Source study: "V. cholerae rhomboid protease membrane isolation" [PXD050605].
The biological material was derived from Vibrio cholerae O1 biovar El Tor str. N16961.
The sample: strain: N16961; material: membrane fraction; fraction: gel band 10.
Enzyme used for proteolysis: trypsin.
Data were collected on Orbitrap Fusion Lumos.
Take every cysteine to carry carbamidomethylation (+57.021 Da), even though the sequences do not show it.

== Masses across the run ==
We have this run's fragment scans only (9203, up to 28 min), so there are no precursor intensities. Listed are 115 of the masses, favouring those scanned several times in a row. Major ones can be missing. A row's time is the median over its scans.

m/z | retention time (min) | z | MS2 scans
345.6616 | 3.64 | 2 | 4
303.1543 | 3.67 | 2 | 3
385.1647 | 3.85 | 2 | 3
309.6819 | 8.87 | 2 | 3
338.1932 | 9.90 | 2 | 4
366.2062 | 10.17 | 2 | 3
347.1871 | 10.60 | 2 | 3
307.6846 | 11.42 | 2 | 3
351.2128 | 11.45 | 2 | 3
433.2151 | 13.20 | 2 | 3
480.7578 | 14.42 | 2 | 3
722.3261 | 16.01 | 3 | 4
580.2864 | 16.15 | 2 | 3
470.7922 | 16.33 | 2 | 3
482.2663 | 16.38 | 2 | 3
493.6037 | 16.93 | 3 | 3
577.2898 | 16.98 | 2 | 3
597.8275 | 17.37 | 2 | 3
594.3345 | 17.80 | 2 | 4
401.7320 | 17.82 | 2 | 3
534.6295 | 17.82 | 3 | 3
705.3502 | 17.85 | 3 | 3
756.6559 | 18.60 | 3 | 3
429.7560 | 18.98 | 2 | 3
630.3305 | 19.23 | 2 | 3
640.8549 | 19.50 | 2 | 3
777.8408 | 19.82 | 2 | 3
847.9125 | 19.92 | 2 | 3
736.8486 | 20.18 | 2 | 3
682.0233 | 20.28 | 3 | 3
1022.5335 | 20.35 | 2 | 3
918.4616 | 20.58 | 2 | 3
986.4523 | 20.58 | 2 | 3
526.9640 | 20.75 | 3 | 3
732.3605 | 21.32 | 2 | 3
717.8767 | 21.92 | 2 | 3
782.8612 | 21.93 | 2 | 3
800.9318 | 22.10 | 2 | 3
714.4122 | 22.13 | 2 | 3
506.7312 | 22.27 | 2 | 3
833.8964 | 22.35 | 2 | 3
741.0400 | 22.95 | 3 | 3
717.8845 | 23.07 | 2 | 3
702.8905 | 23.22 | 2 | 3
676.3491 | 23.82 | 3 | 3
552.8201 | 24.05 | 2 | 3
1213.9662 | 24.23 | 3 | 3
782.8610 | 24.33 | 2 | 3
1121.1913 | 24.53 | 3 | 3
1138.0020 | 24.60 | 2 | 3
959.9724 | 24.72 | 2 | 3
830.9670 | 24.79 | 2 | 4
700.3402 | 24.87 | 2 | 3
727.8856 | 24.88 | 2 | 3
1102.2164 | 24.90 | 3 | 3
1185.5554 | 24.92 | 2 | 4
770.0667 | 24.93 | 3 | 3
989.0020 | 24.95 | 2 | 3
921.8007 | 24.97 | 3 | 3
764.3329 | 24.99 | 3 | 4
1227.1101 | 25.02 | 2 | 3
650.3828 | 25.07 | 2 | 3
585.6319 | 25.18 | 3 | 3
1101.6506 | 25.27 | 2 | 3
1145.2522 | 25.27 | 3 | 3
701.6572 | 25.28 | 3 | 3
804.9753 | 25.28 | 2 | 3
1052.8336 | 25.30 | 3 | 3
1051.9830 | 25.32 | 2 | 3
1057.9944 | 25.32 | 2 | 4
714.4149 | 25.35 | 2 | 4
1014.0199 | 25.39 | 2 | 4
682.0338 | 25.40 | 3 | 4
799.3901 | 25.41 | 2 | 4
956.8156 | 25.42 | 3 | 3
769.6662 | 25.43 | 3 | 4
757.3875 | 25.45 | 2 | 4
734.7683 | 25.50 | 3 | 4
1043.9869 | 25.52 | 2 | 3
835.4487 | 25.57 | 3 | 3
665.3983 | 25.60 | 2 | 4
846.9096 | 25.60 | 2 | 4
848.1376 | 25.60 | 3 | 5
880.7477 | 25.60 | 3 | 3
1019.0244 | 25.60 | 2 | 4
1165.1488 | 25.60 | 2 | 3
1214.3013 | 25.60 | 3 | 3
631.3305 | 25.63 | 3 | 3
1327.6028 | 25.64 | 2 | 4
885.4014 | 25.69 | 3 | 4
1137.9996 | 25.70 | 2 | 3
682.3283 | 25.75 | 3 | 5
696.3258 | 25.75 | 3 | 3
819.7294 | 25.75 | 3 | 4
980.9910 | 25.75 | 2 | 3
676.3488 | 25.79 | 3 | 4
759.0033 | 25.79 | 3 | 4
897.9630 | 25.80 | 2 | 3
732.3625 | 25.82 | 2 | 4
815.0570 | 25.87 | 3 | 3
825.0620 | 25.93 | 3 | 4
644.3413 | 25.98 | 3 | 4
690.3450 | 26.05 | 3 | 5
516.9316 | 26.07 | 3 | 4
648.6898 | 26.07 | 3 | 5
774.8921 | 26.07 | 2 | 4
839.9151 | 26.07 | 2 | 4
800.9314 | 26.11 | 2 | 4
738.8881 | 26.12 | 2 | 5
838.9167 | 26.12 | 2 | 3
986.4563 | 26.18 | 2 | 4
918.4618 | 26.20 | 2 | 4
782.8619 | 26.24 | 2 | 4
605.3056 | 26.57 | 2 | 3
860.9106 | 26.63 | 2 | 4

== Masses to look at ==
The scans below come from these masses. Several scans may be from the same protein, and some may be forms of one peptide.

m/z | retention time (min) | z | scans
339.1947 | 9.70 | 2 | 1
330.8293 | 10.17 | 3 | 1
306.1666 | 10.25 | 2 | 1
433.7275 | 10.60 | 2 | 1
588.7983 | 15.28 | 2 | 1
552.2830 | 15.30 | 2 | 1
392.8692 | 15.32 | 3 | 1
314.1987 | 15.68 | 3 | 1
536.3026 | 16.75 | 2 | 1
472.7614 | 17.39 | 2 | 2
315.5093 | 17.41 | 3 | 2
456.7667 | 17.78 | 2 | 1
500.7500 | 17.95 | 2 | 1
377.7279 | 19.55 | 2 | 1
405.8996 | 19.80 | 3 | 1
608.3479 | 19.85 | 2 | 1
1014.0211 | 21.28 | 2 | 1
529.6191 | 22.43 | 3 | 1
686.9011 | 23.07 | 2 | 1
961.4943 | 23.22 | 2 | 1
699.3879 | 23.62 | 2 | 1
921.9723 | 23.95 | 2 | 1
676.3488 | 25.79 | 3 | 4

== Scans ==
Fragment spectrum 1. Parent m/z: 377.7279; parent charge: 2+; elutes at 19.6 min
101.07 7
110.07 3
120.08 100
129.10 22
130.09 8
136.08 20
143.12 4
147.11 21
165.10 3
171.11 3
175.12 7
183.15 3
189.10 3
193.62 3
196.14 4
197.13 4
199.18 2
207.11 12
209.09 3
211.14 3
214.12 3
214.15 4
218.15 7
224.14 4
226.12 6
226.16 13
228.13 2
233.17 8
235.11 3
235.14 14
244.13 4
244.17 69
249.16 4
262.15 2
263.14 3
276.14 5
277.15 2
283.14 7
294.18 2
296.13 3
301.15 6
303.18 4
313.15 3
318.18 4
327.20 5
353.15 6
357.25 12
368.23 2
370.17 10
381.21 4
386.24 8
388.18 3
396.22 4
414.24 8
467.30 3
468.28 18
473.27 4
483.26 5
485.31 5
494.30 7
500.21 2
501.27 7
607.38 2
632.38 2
Leading candidate: none found
Some peaks fit a peptide that may have been co-isolated: DKGISFQLPK (3+, m/z 378.22): y1 147.11, y2 244.17, b3 301.15, y3 357.25, b4 414.24, y4 485.31, b5 501.27

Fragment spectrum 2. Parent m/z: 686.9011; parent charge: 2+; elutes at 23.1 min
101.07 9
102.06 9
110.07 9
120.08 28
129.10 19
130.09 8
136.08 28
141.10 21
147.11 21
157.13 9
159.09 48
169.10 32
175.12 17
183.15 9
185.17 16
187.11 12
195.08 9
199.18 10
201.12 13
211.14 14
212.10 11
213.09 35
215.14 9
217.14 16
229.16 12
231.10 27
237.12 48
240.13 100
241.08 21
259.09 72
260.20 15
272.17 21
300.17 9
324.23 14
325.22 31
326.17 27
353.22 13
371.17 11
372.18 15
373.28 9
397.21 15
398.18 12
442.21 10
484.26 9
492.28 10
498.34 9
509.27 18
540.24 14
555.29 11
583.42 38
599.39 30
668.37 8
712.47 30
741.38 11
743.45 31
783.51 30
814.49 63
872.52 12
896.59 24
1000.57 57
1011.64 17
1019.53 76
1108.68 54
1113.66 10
Leading candidate: TYPDLALTIIPR [fairly high]
Source protein: Poly(A) polymerase I (pcnB, Q9KUC8)
Peaks accounted for:
136.08 Y immonium
175.12 y1
237.12 a2
272.17 y2
324.23 IIP internal
326.17 PDL internal
397.21 PDLA internal
498.34 y4
599.39 y5
712.47 y6
783.51 y7
896.59 y8
1108.68 y10

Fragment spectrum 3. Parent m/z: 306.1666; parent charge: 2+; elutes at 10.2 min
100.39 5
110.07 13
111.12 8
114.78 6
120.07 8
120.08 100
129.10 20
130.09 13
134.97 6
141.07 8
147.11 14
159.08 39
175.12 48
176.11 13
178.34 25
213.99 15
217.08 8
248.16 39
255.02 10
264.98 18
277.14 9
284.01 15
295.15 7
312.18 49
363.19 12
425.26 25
Leading candidate: no reliable match

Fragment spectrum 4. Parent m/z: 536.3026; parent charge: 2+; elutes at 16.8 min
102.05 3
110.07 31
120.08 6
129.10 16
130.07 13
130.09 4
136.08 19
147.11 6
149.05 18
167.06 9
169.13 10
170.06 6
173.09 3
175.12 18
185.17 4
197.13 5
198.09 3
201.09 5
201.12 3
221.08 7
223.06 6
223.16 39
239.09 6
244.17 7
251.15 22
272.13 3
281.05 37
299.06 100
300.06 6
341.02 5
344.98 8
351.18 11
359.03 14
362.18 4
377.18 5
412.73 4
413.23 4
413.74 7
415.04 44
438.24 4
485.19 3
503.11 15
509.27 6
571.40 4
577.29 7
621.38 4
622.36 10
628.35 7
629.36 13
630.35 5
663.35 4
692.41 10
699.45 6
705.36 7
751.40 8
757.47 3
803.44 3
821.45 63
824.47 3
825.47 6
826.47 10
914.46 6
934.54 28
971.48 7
Leading candidate: HIEAYLVAR [high]
Source protein: Minor tail protein (VC_A0571, Q9KM18)
Peaks accounted for:
102.05 E immonium
110.07 H immonium
136.08 Y immonium
175.12 y1
223.16 a2
251.15 b2
362.18 b3-H2O
621.38 y5
692.41 y6
803.44 y7-H2O
821.45 y7
934.54 y8

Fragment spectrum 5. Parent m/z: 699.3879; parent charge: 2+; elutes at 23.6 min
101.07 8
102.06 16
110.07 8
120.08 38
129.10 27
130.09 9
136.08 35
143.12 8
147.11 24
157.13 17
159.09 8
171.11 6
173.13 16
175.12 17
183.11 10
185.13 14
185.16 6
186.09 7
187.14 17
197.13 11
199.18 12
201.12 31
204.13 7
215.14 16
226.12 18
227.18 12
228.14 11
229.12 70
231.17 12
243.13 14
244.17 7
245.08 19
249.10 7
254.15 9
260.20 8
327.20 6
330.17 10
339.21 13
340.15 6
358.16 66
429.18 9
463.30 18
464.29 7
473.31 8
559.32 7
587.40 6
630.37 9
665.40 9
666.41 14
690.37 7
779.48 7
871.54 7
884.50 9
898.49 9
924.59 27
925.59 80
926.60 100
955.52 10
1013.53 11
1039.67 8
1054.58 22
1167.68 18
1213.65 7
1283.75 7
Leading candidate: LASIESYVAFLGK [high]
Source protein: Lipoprotein (VC_0274, Q9KV82)
Peaks accounted for:
102.06 E immonium
120.08 F immonium
129.10 y1-H2O
130.09 y1-NH3
136.08 Y immonium
147.11 y1
157.13 a2
185.13 b2
204.13 y2
244.17 a3
254.15 b3-H2O
1013.53 y9
1213.65 y11

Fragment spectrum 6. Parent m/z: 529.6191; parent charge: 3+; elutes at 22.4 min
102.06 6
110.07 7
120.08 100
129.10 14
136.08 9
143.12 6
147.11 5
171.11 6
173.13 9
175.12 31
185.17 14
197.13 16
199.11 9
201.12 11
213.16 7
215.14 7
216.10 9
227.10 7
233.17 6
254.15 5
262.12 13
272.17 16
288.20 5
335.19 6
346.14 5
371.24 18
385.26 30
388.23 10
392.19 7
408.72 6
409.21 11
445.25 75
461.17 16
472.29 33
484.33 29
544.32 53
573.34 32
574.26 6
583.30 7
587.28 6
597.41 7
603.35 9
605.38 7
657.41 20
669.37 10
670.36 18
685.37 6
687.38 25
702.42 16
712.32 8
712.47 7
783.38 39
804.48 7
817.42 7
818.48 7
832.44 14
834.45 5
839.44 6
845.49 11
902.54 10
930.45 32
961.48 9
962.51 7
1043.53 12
Leading candidate: LHGAGFEAFLVGGGVR [fairly high]
Source protein: Poly(A) polymerase I (pcnB, Q9KUC8)
Peaks accounted for:
102.06 E immonium
110.07 H immonium
120.08 F immonium
175.12 y1
185.17 LV-CO internal
213.16 LV internal
388.23 y4
392.19 b8²⁺
445.25 y5
544.32 y6
583.30 b6
657.41 y7
783.38 b8
804.48 y8
930.45 b9
1043.53 b10

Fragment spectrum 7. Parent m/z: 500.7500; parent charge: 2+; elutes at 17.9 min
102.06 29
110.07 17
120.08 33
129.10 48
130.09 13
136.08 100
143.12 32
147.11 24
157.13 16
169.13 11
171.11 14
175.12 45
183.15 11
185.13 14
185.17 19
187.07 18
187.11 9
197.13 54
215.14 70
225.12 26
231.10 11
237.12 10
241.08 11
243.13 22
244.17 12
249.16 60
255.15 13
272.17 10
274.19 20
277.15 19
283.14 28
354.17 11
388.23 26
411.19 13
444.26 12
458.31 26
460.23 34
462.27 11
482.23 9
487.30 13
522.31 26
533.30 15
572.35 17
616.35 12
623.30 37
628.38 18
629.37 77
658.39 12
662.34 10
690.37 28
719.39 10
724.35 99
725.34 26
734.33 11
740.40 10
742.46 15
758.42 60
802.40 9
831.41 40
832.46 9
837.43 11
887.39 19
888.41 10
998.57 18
Leading candidate: LYTYGMPR [high]
Source protein: Toxin TseL (tseL, Q9KS43)
Peaks accounted for:
136.08 Y immonium
175.12 y1
249.16 a2
255.15 y2-NH3
272.17 y2
277.15 b2
623.30 y5
724.35 y6

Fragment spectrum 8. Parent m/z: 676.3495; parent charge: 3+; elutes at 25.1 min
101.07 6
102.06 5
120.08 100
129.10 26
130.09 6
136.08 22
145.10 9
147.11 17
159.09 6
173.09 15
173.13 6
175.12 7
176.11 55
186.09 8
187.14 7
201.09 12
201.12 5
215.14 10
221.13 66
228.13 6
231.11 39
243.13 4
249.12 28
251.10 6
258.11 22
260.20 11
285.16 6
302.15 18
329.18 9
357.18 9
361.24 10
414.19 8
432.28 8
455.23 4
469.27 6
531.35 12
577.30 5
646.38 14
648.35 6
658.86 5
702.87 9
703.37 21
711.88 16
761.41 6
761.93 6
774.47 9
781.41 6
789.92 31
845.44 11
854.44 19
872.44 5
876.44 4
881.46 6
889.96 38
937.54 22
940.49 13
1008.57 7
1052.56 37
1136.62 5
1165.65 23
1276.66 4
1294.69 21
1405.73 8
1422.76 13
Leading candidate: FTAEGVQEIDYKDVATLK [high]
Source protein: Small ribosomal subunit protein bS18 (rpsR, Q9KUZ0)
Peaks accounted for:
101.07 Q immonium
102.06 E immonium
120.08 F immonium
129.10 y1-H2O
130.09 y1-NH3
136.08 Y immonium
145.10 TA-CO internal
147.11 y1
173.09 TA internal
187.14 TL-CO internal
201.09 AE internal
215.14 TL internal
221.13 a2
228.13 VQ internal
231.11 b2-H2O
243.13 EI internal
249.12 b2
258.11 QE internal
260.20 y2
285.16 GVQ internal
302.15 b3-H2O
357.18 VQE internal
361.24 y3
432.28 y4
469.27 y8²⁺
531.35 y5
646.38 y6
702.87 y12-H2O²⁺
703.37 y12-NH3²⁺
711.88 y12²⁺
761.41 y13²⁺
774.47 y7
781.41 y14-NH3²⁺
789.92 y14²⁺
845.44 y15-H2O²⁺
854.44 y15²⁺
889.96 y16²⁺
937.54 y8
940.49 y17²⁺
1052.56 y9
1165.65 y10
1294.69 y11
1405.73 y12-NH3
1422.76 y12

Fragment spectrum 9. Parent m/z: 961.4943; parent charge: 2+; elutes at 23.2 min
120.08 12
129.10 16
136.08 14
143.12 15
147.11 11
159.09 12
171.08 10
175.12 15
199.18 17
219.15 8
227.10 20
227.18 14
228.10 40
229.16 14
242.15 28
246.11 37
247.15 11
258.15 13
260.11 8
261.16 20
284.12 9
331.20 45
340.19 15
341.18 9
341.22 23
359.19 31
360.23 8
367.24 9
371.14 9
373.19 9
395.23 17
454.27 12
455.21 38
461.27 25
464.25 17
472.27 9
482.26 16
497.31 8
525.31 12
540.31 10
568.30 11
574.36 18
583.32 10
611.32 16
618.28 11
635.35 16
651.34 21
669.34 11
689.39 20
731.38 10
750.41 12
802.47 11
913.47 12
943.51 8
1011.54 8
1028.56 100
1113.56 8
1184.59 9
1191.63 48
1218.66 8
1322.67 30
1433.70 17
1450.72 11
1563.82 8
Leading candidate: TSGILQMYPEIDLTVNK [fairly high]
Source protein: UPF0125 protein VC_0850 (VC_0850, P0C6P8)
Peaks accounted for:
129.10 y1-H2O
136.08 Y immonium
147.11 y1
171.08 b2-H2O
199.18 IL-CO internal
227.10 PE internal
227.18 IL internal
228.10 b3-H2O
242.15 LQ internal
246.11 b3
258.15 SGI internal
260.11 QM internal
261.16 y2
331.20 a4
340.19 PEI internal
341.18 b4-H2O
359.19 b4
360.23 y3
373.19 LQM internal
454.27 b5-H2O
455.21 PEID internal
461.27 y4
472.27 b5
568.30 PEIDL internal
574.36 y5
583.32 b6-NH3
669.34 PEIDLT internal
689.39 y6
731.38 b7
802.47 y7
1011.54 y9-NH3
1028.56 y9
1191.63 y10
1322.67 y11
1433.70 y12-NH3
1450.72 y12
1563.82 y13

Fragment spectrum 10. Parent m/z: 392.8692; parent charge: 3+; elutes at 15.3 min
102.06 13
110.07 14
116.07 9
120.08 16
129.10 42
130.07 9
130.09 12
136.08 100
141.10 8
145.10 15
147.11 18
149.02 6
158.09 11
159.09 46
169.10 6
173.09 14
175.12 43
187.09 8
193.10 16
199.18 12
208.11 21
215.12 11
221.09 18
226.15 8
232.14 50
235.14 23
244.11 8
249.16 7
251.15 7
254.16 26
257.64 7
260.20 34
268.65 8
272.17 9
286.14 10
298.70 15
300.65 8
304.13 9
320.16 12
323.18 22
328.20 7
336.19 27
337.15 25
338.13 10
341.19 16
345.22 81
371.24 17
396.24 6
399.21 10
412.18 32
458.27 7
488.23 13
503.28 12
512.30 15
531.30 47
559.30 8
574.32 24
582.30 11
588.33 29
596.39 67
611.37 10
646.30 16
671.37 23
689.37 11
Leading candidate: RPSM[+15.9949]TGWIGR [high]
Source protein: Cell division protein FtsA (ftsA, Q9KPH0)
Peaks accounted for:
158.09 y1-NH3
159.09 W immonium
175.12 y1
215.12 y2-NH3
232.14 y2
254.16 b2
257.64 y4-NH3²⁺
286.14 b5-H2O²⁺
323.18 b3-H2O
328.20 y3-NH3
341.19 b3
345.22 y3
488.23 b4
531.30 y4
582.30 b6-CH4SO
588.33 y5
646.30 b6
689.37 y6

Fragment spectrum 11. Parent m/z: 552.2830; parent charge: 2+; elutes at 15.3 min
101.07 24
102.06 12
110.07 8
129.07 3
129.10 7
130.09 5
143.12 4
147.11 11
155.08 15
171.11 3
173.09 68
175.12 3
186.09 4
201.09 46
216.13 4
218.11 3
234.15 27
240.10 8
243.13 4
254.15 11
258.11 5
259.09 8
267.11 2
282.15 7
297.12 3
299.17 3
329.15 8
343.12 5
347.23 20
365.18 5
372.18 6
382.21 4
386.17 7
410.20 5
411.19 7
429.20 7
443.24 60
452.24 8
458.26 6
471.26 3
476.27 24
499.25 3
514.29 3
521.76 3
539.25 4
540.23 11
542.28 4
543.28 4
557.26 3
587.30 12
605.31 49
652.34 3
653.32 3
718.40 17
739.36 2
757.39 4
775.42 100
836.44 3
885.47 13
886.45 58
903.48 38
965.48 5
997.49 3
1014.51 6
Leading candidate: EAGAVETADLK [very low]
Peaks accounted for:
101.07 AG-CO internal
102.06 a1
129.07 AG internal
129.10 y1-H2O
130.09 y1-NH3
143.12 AV-CO internal
147.11 y1
171.11 AV internal
173.09 a2
201.09 b2
240.10 b3-H2O
258.11 b3
299.17 AGAV internal
329.15 b4
410.20 b5-H2O
443.24 y9-H2O²⁺
452.24 y9²⁺
539.25 b6-H2O
543.28 precursor-H2O²⁺
557.26 b6
775.42 y7
885.47 y9-H2O
886.45 y9-NH3
903.48 y9

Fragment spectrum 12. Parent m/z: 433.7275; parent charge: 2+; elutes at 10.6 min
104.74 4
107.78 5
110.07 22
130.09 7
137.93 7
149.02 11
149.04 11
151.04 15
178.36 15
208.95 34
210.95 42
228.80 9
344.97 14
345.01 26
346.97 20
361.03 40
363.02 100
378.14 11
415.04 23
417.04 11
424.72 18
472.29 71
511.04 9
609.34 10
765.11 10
Leading candidate: QEHPISR [fairly high]
Source protein: Poly(A) polymerase I (pcnB, Q9KUC8)
Peaks accounted for:
110.07 H immonium
378.14 b3-NH3
424.72 precursor-H2O²⁺
472.29 y4
609.34 y5

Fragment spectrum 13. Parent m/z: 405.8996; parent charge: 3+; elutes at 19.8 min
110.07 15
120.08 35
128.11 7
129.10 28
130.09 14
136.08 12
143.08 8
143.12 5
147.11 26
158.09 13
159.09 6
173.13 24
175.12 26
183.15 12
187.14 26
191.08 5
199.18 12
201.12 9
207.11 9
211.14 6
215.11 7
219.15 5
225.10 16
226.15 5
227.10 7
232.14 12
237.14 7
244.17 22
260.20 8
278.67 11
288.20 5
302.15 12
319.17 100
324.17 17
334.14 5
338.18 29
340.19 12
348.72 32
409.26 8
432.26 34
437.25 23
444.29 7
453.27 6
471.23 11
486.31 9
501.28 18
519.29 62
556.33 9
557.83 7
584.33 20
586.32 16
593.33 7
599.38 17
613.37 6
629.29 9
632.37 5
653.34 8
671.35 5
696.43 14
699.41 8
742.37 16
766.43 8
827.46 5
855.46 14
Leading candidate: ISHVFLSISGR [high]
Source protein: Cell division protein FtsA (ftsA, Q9KPH0)
Peaks accounted for:
110.07 H immonium
120.08 F immonium
158.09 y1-NH3
173.13 a2
175.12 y1
201.12 b2
215.11 y2-NH3
225.10 SH internal
232.14 y2
237.14 HV internal
302.15 y3-NH3
319.17 y3
324.17 SHV internal
338.18 b3
409.26 a4
432.26 y4
437.25 b4
471.23 SHVF internal
501.28 y5-H2O
519.29 y5
556.33 a5
584.33 b5
632.37 y6
766.43 b7-H2O

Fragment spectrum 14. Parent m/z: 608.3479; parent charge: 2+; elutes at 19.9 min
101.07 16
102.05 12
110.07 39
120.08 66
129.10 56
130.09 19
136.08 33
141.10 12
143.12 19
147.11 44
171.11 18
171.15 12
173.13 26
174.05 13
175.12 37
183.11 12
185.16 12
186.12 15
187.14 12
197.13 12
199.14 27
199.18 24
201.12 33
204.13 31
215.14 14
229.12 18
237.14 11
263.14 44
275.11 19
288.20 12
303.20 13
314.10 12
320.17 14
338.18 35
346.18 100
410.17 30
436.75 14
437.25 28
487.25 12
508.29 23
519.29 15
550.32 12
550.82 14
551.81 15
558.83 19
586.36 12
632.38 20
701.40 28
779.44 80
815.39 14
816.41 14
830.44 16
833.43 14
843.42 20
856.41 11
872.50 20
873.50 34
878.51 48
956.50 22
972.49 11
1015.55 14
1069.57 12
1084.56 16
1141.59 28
Same neutral mass as scan 13, at another charge and at about the same time. Shared peaks include scan 13's b2, b3, b4, y1, y5 and y6.
Leading candidate: ISHVFLSISGR [high]
Source protein: Cell division protein FtsA (ftsA, Q9KPH0)
Peaks accounted for:
110.07 H immonium
120.08 F immonium
173.13 a2
175.12 y1
183.11 b2-H2O
201.12 b2
320.17 b3-H2O
338.18 b3
437.25 b4
508.29 y9²⁺
519.29 y5
551.81 y10²⁺
632.38 y6
779.44 y7
878.51 y8

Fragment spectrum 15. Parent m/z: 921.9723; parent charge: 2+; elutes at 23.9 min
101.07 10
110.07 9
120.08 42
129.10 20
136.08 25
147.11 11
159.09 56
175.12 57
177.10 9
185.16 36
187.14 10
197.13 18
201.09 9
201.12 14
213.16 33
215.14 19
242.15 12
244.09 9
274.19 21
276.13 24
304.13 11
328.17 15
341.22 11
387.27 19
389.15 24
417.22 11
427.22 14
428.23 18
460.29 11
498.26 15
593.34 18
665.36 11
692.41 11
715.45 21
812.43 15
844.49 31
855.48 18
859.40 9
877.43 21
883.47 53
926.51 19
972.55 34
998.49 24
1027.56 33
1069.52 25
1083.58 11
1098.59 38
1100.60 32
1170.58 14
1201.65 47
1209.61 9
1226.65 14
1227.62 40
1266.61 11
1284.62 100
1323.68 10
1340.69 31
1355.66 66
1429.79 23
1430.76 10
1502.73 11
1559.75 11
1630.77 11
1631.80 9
Leading candidate: VLAGFAGGTADAFTLFER [high]
Source protein: ATP-dependent protease subunit HslV (hslV, Q9KNQ6)
Peaks accounted for:
120.08 F immonium
175.12 y1
185.16 a2
213.16 b2
242.15 LAG internal
276.13 AGF internal
341.22 b4
665.36 y5
812.43 y6
883.47 y7
998.49 y8
1069.52 y9
1170.58 y10
1266.61 y12-H2O
1284.62 y12
1355.66 y13
1502.73 y14
1559.75 y15
1630.77 y16
Likely co-fragmented peptide: ITMAVAGFGDEEIDITQQENTLIVR (3+, m/z 921.80): b2 215.14, y2 274.19, y3 387.27, b4 417.22, y6 715.45, y7 844.49, y8 972.55, y9 1100.60, y10 1201.65

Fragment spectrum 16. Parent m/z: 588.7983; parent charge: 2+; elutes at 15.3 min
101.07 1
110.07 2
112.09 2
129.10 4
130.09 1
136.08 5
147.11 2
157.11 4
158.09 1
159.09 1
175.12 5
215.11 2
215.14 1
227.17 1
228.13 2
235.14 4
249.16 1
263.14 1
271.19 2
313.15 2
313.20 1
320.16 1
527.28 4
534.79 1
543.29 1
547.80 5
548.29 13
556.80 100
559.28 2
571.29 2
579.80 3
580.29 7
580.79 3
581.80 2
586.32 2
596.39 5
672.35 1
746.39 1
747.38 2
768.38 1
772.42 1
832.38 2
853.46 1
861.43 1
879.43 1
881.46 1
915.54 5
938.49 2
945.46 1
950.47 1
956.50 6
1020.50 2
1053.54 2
Leading candidate: RPSM[+15.9949]TGWIGR [fairly high]
Source protein: Cell division protein FtsA (ftsA, Q9KPH0)
Peaks accounted for:
112.09 R-NH3 immonium
157.11 y1-H2O
158.09 y1-NH3
159.09 W immonium
175.12 y1
215.11 y2-NH3
313.20 a3
556.80 precursor-CH4SO²⁺
571.29 y5-NH3
579.80 precursor-H2O²⁺
580.29 precursor-NH3²⁺
672.35 y6-NH3
768.38 b7-CH4SO
832.38 b7
881.46 b8-CH4SO
945.46 b8
956.50 y9-CH4SO
1020.50 y9

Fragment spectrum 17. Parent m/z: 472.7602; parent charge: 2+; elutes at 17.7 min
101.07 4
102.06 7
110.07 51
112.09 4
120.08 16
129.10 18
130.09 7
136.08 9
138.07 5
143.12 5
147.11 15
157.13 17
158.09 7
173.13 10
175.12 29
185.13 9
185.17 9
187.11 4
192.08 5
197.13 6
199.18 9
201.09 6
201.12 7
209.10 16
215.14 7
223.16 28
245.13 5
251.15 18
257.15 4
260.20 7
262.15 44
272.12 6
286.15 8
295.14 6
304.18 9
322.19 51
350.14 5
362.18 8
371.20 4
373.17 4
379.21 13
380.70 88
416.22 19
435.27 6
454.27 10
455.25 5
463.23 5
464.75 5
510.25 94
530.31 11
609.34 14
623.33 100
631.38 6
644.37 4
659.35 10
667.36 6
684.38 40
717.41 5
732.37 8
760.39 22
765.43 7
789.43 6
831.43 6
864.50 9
Leading candidate: LAHIMFGR [high]
Source protein: Poly(A) polymerase I (pcnB, Q9KUC8)
Peaks accounted for:
110.07 H immonium
112.09 R-NH3 immonium
120.08 F immonium
157.13 a2
158.09 y1-NH3
175.12 y1
185.13 b2
209.10 AH internal
223.16 HI-CO internal
251.15 HI internal
304.18 b3-H2O
322.19 b3
362.18 y3-NH3
379.21 y3
380.70 y6²⁺
416.22 y7²⁺
435.27 b4
510.25 y4
623.33 y5
760.39 y6
831.43 y7

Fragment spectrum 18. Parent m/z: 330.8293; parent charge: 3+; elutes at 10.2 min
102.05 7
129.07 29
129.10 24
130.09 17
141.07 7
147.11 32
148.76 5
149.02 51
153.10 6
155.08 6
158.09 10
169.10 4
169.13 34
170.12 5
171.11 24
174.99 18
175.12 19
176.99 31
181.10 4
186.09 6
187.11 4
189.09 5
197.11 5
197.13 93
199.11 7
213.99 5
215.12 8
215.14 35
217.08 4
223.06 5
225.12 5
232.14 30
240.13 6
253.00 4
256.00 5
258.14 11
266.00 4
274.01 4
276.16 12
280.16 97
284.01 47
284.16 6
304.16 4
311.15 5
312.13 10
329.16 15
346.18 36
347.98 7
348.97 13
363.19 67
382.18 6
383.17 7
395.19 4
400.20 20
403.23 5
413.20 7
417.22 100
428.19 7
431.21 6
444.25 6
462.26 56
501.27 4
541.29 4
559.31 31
Leading candidate: unknown

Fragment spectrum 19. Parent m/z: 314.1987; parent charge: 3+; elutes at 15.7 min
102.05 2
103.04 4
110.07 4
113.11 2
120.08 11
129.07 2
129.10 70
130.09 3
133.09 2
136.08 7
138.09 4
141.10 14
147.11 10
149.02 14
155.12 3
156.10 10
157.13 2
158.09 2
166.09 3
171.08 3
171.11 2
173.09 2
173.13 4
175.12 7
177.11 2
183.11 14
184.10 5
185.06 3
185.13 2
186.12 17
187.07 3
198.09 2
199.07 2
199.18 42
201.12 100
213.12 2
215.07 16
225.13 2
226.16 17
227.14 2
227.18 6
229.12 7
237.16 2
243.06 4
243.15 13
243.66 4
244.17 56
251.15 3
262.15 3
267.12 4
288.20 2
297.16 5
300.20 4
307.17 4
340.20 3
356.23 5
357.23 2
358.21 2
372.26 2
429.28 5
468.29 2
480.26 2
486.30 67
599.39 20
Leading candidate: DLLLGGKPK [high]
Source protein: Poly(A) polymerase I (pcnB, Q9KUC8)
Peaks accounted for:
129.10 y1-H2O
130.09 y1-NH3
147.11 y1
171.11 LG internal
186.12 GK internal
199.18 LL-CO internal
201.12 a2
226.16 y2-H2O
227.14 y2-NH3
227.18 LL internal
229.12 b2
243.15 GGK internal
243.66 y5²⁺
244.17 y2
300.20 y6²⁺
340.20 GGKP internal
356.23 LGGK internal
372.26 y3
429.28 y4
486.30 y5
599.39 y6

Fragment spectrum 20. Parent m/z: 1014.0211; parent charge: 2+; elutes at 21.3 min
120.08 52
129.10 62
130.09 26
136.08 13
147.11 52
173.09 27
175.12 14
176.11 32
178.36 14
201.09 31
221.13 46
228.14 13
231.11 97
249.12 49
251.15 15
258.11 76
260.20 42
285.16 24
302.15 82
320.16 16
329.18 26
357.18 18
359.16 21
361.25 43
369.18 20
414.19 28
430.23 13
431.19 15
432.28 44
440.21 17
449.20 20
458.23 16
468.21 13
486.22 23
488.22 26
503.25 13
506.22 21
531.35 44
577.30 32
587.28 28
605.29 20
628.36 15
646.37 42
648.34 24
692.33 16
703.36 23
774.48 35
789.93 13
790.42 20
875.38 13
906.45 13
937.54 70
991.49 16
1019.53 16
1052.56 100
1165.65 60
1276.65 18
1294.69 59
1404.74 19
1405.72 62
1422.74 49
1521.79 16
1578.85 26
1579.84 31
The same neutral mass as scan 8, in a different charge state, but 4 min earlier. Shared peaks include that scan's y6, y7, y8, y9, y10, y11, y12 and y14²⁺.
Leading candidate: FTAEGVQEIDYKDVATLK [high]
Source protein: Small ribosomal subunit protein bS18 (rpsR, Q9KUZ0)
Peaks accounted for:
120.08 F immonium
129.10 y1-H2O
130.09 y1-NH3
136.08 Y immonium
147.11 y1
173.09 TA internal
201.09 AE internal
221.13 a2
228.14 VQ internal
231.11 b2-H2O
249.12 b2
258.11 QE internal
260.20 y2
285.16 GVQ internal
302.15 b3-H2O
320.16 b3
357.18 VQE internal
359.16 TAEG internal
361.25 y3
431.19 b4-H2O
432.28 y4
449.20 b4
486.22 QEID internal
488.22 b5-H2O
506.22 b5
531.35 y5
577.30 a6
587.28 b6-H2O
605.29 b6
628.36 y6-H2O
646.37 y6
703.36 y12-NH3²⁺
774.48 y7
789.93 y14²⁺
790.42 y14²⁺ isotope
937.54 y8
1052.56 y9
1165.65 y10
1294.69 y11
1404.74 y12-H2O
1405.72 y12-NH3
1422.74 y12
1578.85 y14

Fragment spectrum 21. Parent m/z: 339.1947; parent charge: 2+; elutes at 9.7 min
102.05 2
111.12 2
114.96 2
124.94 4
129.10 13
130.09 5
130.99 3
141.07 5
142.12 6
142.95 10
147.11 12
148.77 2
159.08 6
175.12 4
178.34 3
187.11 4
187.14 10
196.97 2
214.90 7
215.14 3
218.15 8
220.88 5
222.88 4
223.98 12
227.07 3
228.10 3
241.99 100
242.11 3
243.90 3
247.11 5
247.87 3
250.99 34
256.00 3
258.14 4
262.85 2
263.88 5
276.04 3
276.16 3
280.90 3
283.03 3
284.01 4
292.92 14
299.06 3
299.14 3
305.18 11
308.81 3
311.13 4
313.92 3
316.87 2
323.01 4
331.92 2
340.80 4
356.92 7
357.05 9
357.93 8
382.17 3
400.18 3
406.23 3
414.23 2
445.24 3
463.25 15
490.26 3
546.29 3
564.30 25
Leading candidate: ITGTSAK [high]
Source protein: Small ribosomal subunit protein bS18 (rpsR, Q9KUZ0)
Peaks accounted for:
129.10 y1-H2O
130.09 y1-NH3
147.11 y1
187.14 a2
215.14 b2
218.15 y2
305.18 y3
406.23 y4
445.24 y5-H2O
463.25 y5
546.29 y6-H2O
564.30 y6

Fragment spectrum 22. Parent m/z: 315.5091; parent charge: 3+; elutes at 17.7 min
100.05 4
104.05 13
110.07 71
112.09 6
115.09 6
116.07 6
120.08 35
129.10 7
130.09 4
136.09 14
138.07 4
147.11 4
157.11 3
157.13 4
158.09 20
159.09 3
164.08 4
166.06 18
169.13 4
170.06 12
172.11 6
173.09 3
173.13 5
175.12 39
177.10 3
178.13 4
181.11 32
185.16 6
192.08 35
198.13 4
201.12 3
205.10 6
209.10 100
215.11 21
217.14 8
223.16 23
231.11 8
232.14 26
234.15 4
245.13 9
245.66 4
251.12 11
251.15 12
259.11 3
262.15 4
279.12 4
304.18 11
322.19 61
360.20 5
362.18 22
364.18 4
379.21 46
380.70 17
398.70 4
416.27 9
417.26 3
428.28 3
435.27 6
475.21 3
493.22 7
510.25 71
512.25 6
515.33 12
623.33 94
The same neutral mass as scan 17, in a different charge state and at about the same time. Recurring here: scan 17's b3, b4, y1, y3, y4, y5 and y6²⁺.
Leading candidate: LAHIMFGR [high]
Source protein: Poly(A) polymerase I (pcnB, Q9KUC8)
Peaks accounted for:
104.05 M immonium
110.07 H immonium
112.09 R-NH3 immonium
120.08 F immonium
157.11 y1-H2O
157.13 a2
158.09 y1-NH3
175.12 y1
177.10 FG-CO internal
181.11 AH-CO internal
205.10 FG internal
209.10 AH internal
215.11 y2-NH3
217.14 IM-CO internal
223.16 HI-CO internal
232.14 y2
245.13 IM internal
251.12 MF-CO internal
251.15 HI internal
279.12 MF internal
304.18 b3-H2O
322.19 b3
362.18 y3-NH3
379.21 y3
380.70 y6²⁺
417.26 b4-H2O
435.27 b4
493.22 y4-NH3
510.25 y4
623.33 y5

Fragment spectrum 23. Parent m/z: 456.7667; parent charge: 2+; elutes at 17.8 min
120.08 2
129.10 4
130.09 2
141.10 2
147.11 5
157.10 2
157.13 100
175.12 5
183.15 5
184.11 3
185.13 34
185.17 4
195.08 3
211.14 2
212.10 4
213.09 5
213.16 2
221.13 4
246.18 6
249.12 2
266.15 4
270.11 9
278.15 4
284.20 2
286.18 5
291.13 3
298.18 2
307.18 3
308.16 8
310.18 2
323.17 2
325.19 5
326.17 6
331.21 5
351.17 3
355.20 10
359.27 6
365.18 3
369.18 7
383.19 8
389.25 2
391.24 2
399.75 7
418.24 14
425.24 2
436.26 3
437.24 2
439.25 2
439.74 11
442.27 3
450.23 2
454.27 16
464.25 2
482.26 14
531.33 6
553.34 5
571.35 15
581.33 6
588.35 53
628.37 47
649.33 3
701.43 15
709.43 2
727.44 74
Leading candidate: NPLGLSGVR [high]
Source protein: Cell division protein FtsA (ftsA, Q9KPH0)
Peaks accounted for:
175.12 y1
184.11 a2
195.08 b2-NH3
212.10 b2
307.18 b3-H2O
308.16 b3-NH3
325.19 b3
331.21 y3
365.18 b4-NH3
391.24 y8-NH3²⁺
399.75 y8²⁺
418.24 y4
531.33 y5
588.35 y6
701.43 y7
Likely co-fragmented peptide: AIVGPDIVK (2+, m/z 456.28): y1 147.11, b2 185.13, y2 246.18, b3 284.20, y3 359.27, y5 571.35, y6 628.37, y7 727.44

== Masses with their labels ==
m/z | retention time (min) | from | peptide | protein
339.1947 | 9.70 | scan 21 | ITGTSAK | rpsR
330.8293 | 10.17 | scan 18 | not assigned | -
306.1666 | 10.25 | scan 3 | not assigned | -
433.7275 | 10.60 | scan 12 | QEHPISR | pcnB
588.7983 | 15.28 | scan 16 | RPSM[+15.9949]TGWIGR | ftsA
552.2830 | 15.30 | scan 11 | EAGAVETADLK (only a guess) | -
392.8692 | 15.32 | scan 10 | RPSM[+15.9949]TGWIGR | ftsA
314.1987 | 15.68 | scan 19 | DLLLGGKPK | pcnB
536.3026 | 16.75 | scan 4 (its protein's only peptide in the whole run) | HIEAYLVAR | Minor tail protein (Q9KM18) (rests on one peptide)
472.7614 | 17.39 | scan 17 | LAHIMFGR | pcnB
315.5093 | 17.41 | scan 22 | LAHIMFGR | pcnB
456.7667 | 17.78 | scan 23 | NPLGLSGVR | ftsA
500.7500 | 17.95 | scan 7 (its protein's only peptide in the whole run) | LYTYGMPR | tseL (rests on one peptide)
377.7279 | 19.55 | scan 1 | not assigned | -
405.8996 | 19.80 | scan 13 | ISHVFLSISGR | ftsA
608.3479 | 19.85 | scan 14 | ISHVFLSISGR | ftsA
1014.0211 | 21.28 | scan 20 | FTAEGVQEIDYKDVATLK | rpsR
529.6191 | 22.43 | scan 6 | LHGAGFEAFLVGGGVR | pcnB
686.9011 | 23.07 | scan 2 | TYPDLALTIIPR | pcnB
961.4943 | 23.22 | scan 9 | TSGILQMYPEIDLTVNK | VC_0850
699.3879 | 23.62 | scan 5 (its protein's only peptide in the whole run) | LASIESYVAFLGK | Lipoprotein (Q9KV82) (rests on one peptide)
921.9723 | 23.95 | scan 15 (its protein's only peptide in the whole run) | VLAGFAGGTADAFTLFER | hslV (rests on one peptide)
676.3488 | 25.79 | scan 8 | FTAEGVQEIDYKDVATLK | rpsR

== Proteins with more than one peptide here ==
- Scans 2, 6, 12, 17, 19 and 22: 5 peptides of Poly(A) polymerase I (pcnB, Q9KUC8). These scans cover residues 13-31, 45-69 and 98-105 of its 457 residues.
- Scans 8, 20 and 21: 2 peptides of Small ribosomal subunit protein bS18 (rpsR, Q9KUZ0). These scans cover residues 13-30 and 44-50 of its 75 residues.
- Scans 10, 13, 14, 16 and 23: 3 peptides of Cell division protein FtsA (ftsA, Q9KPH0). These scans cover residues 76-86, 145-153 and 402-411 of its 420 residues.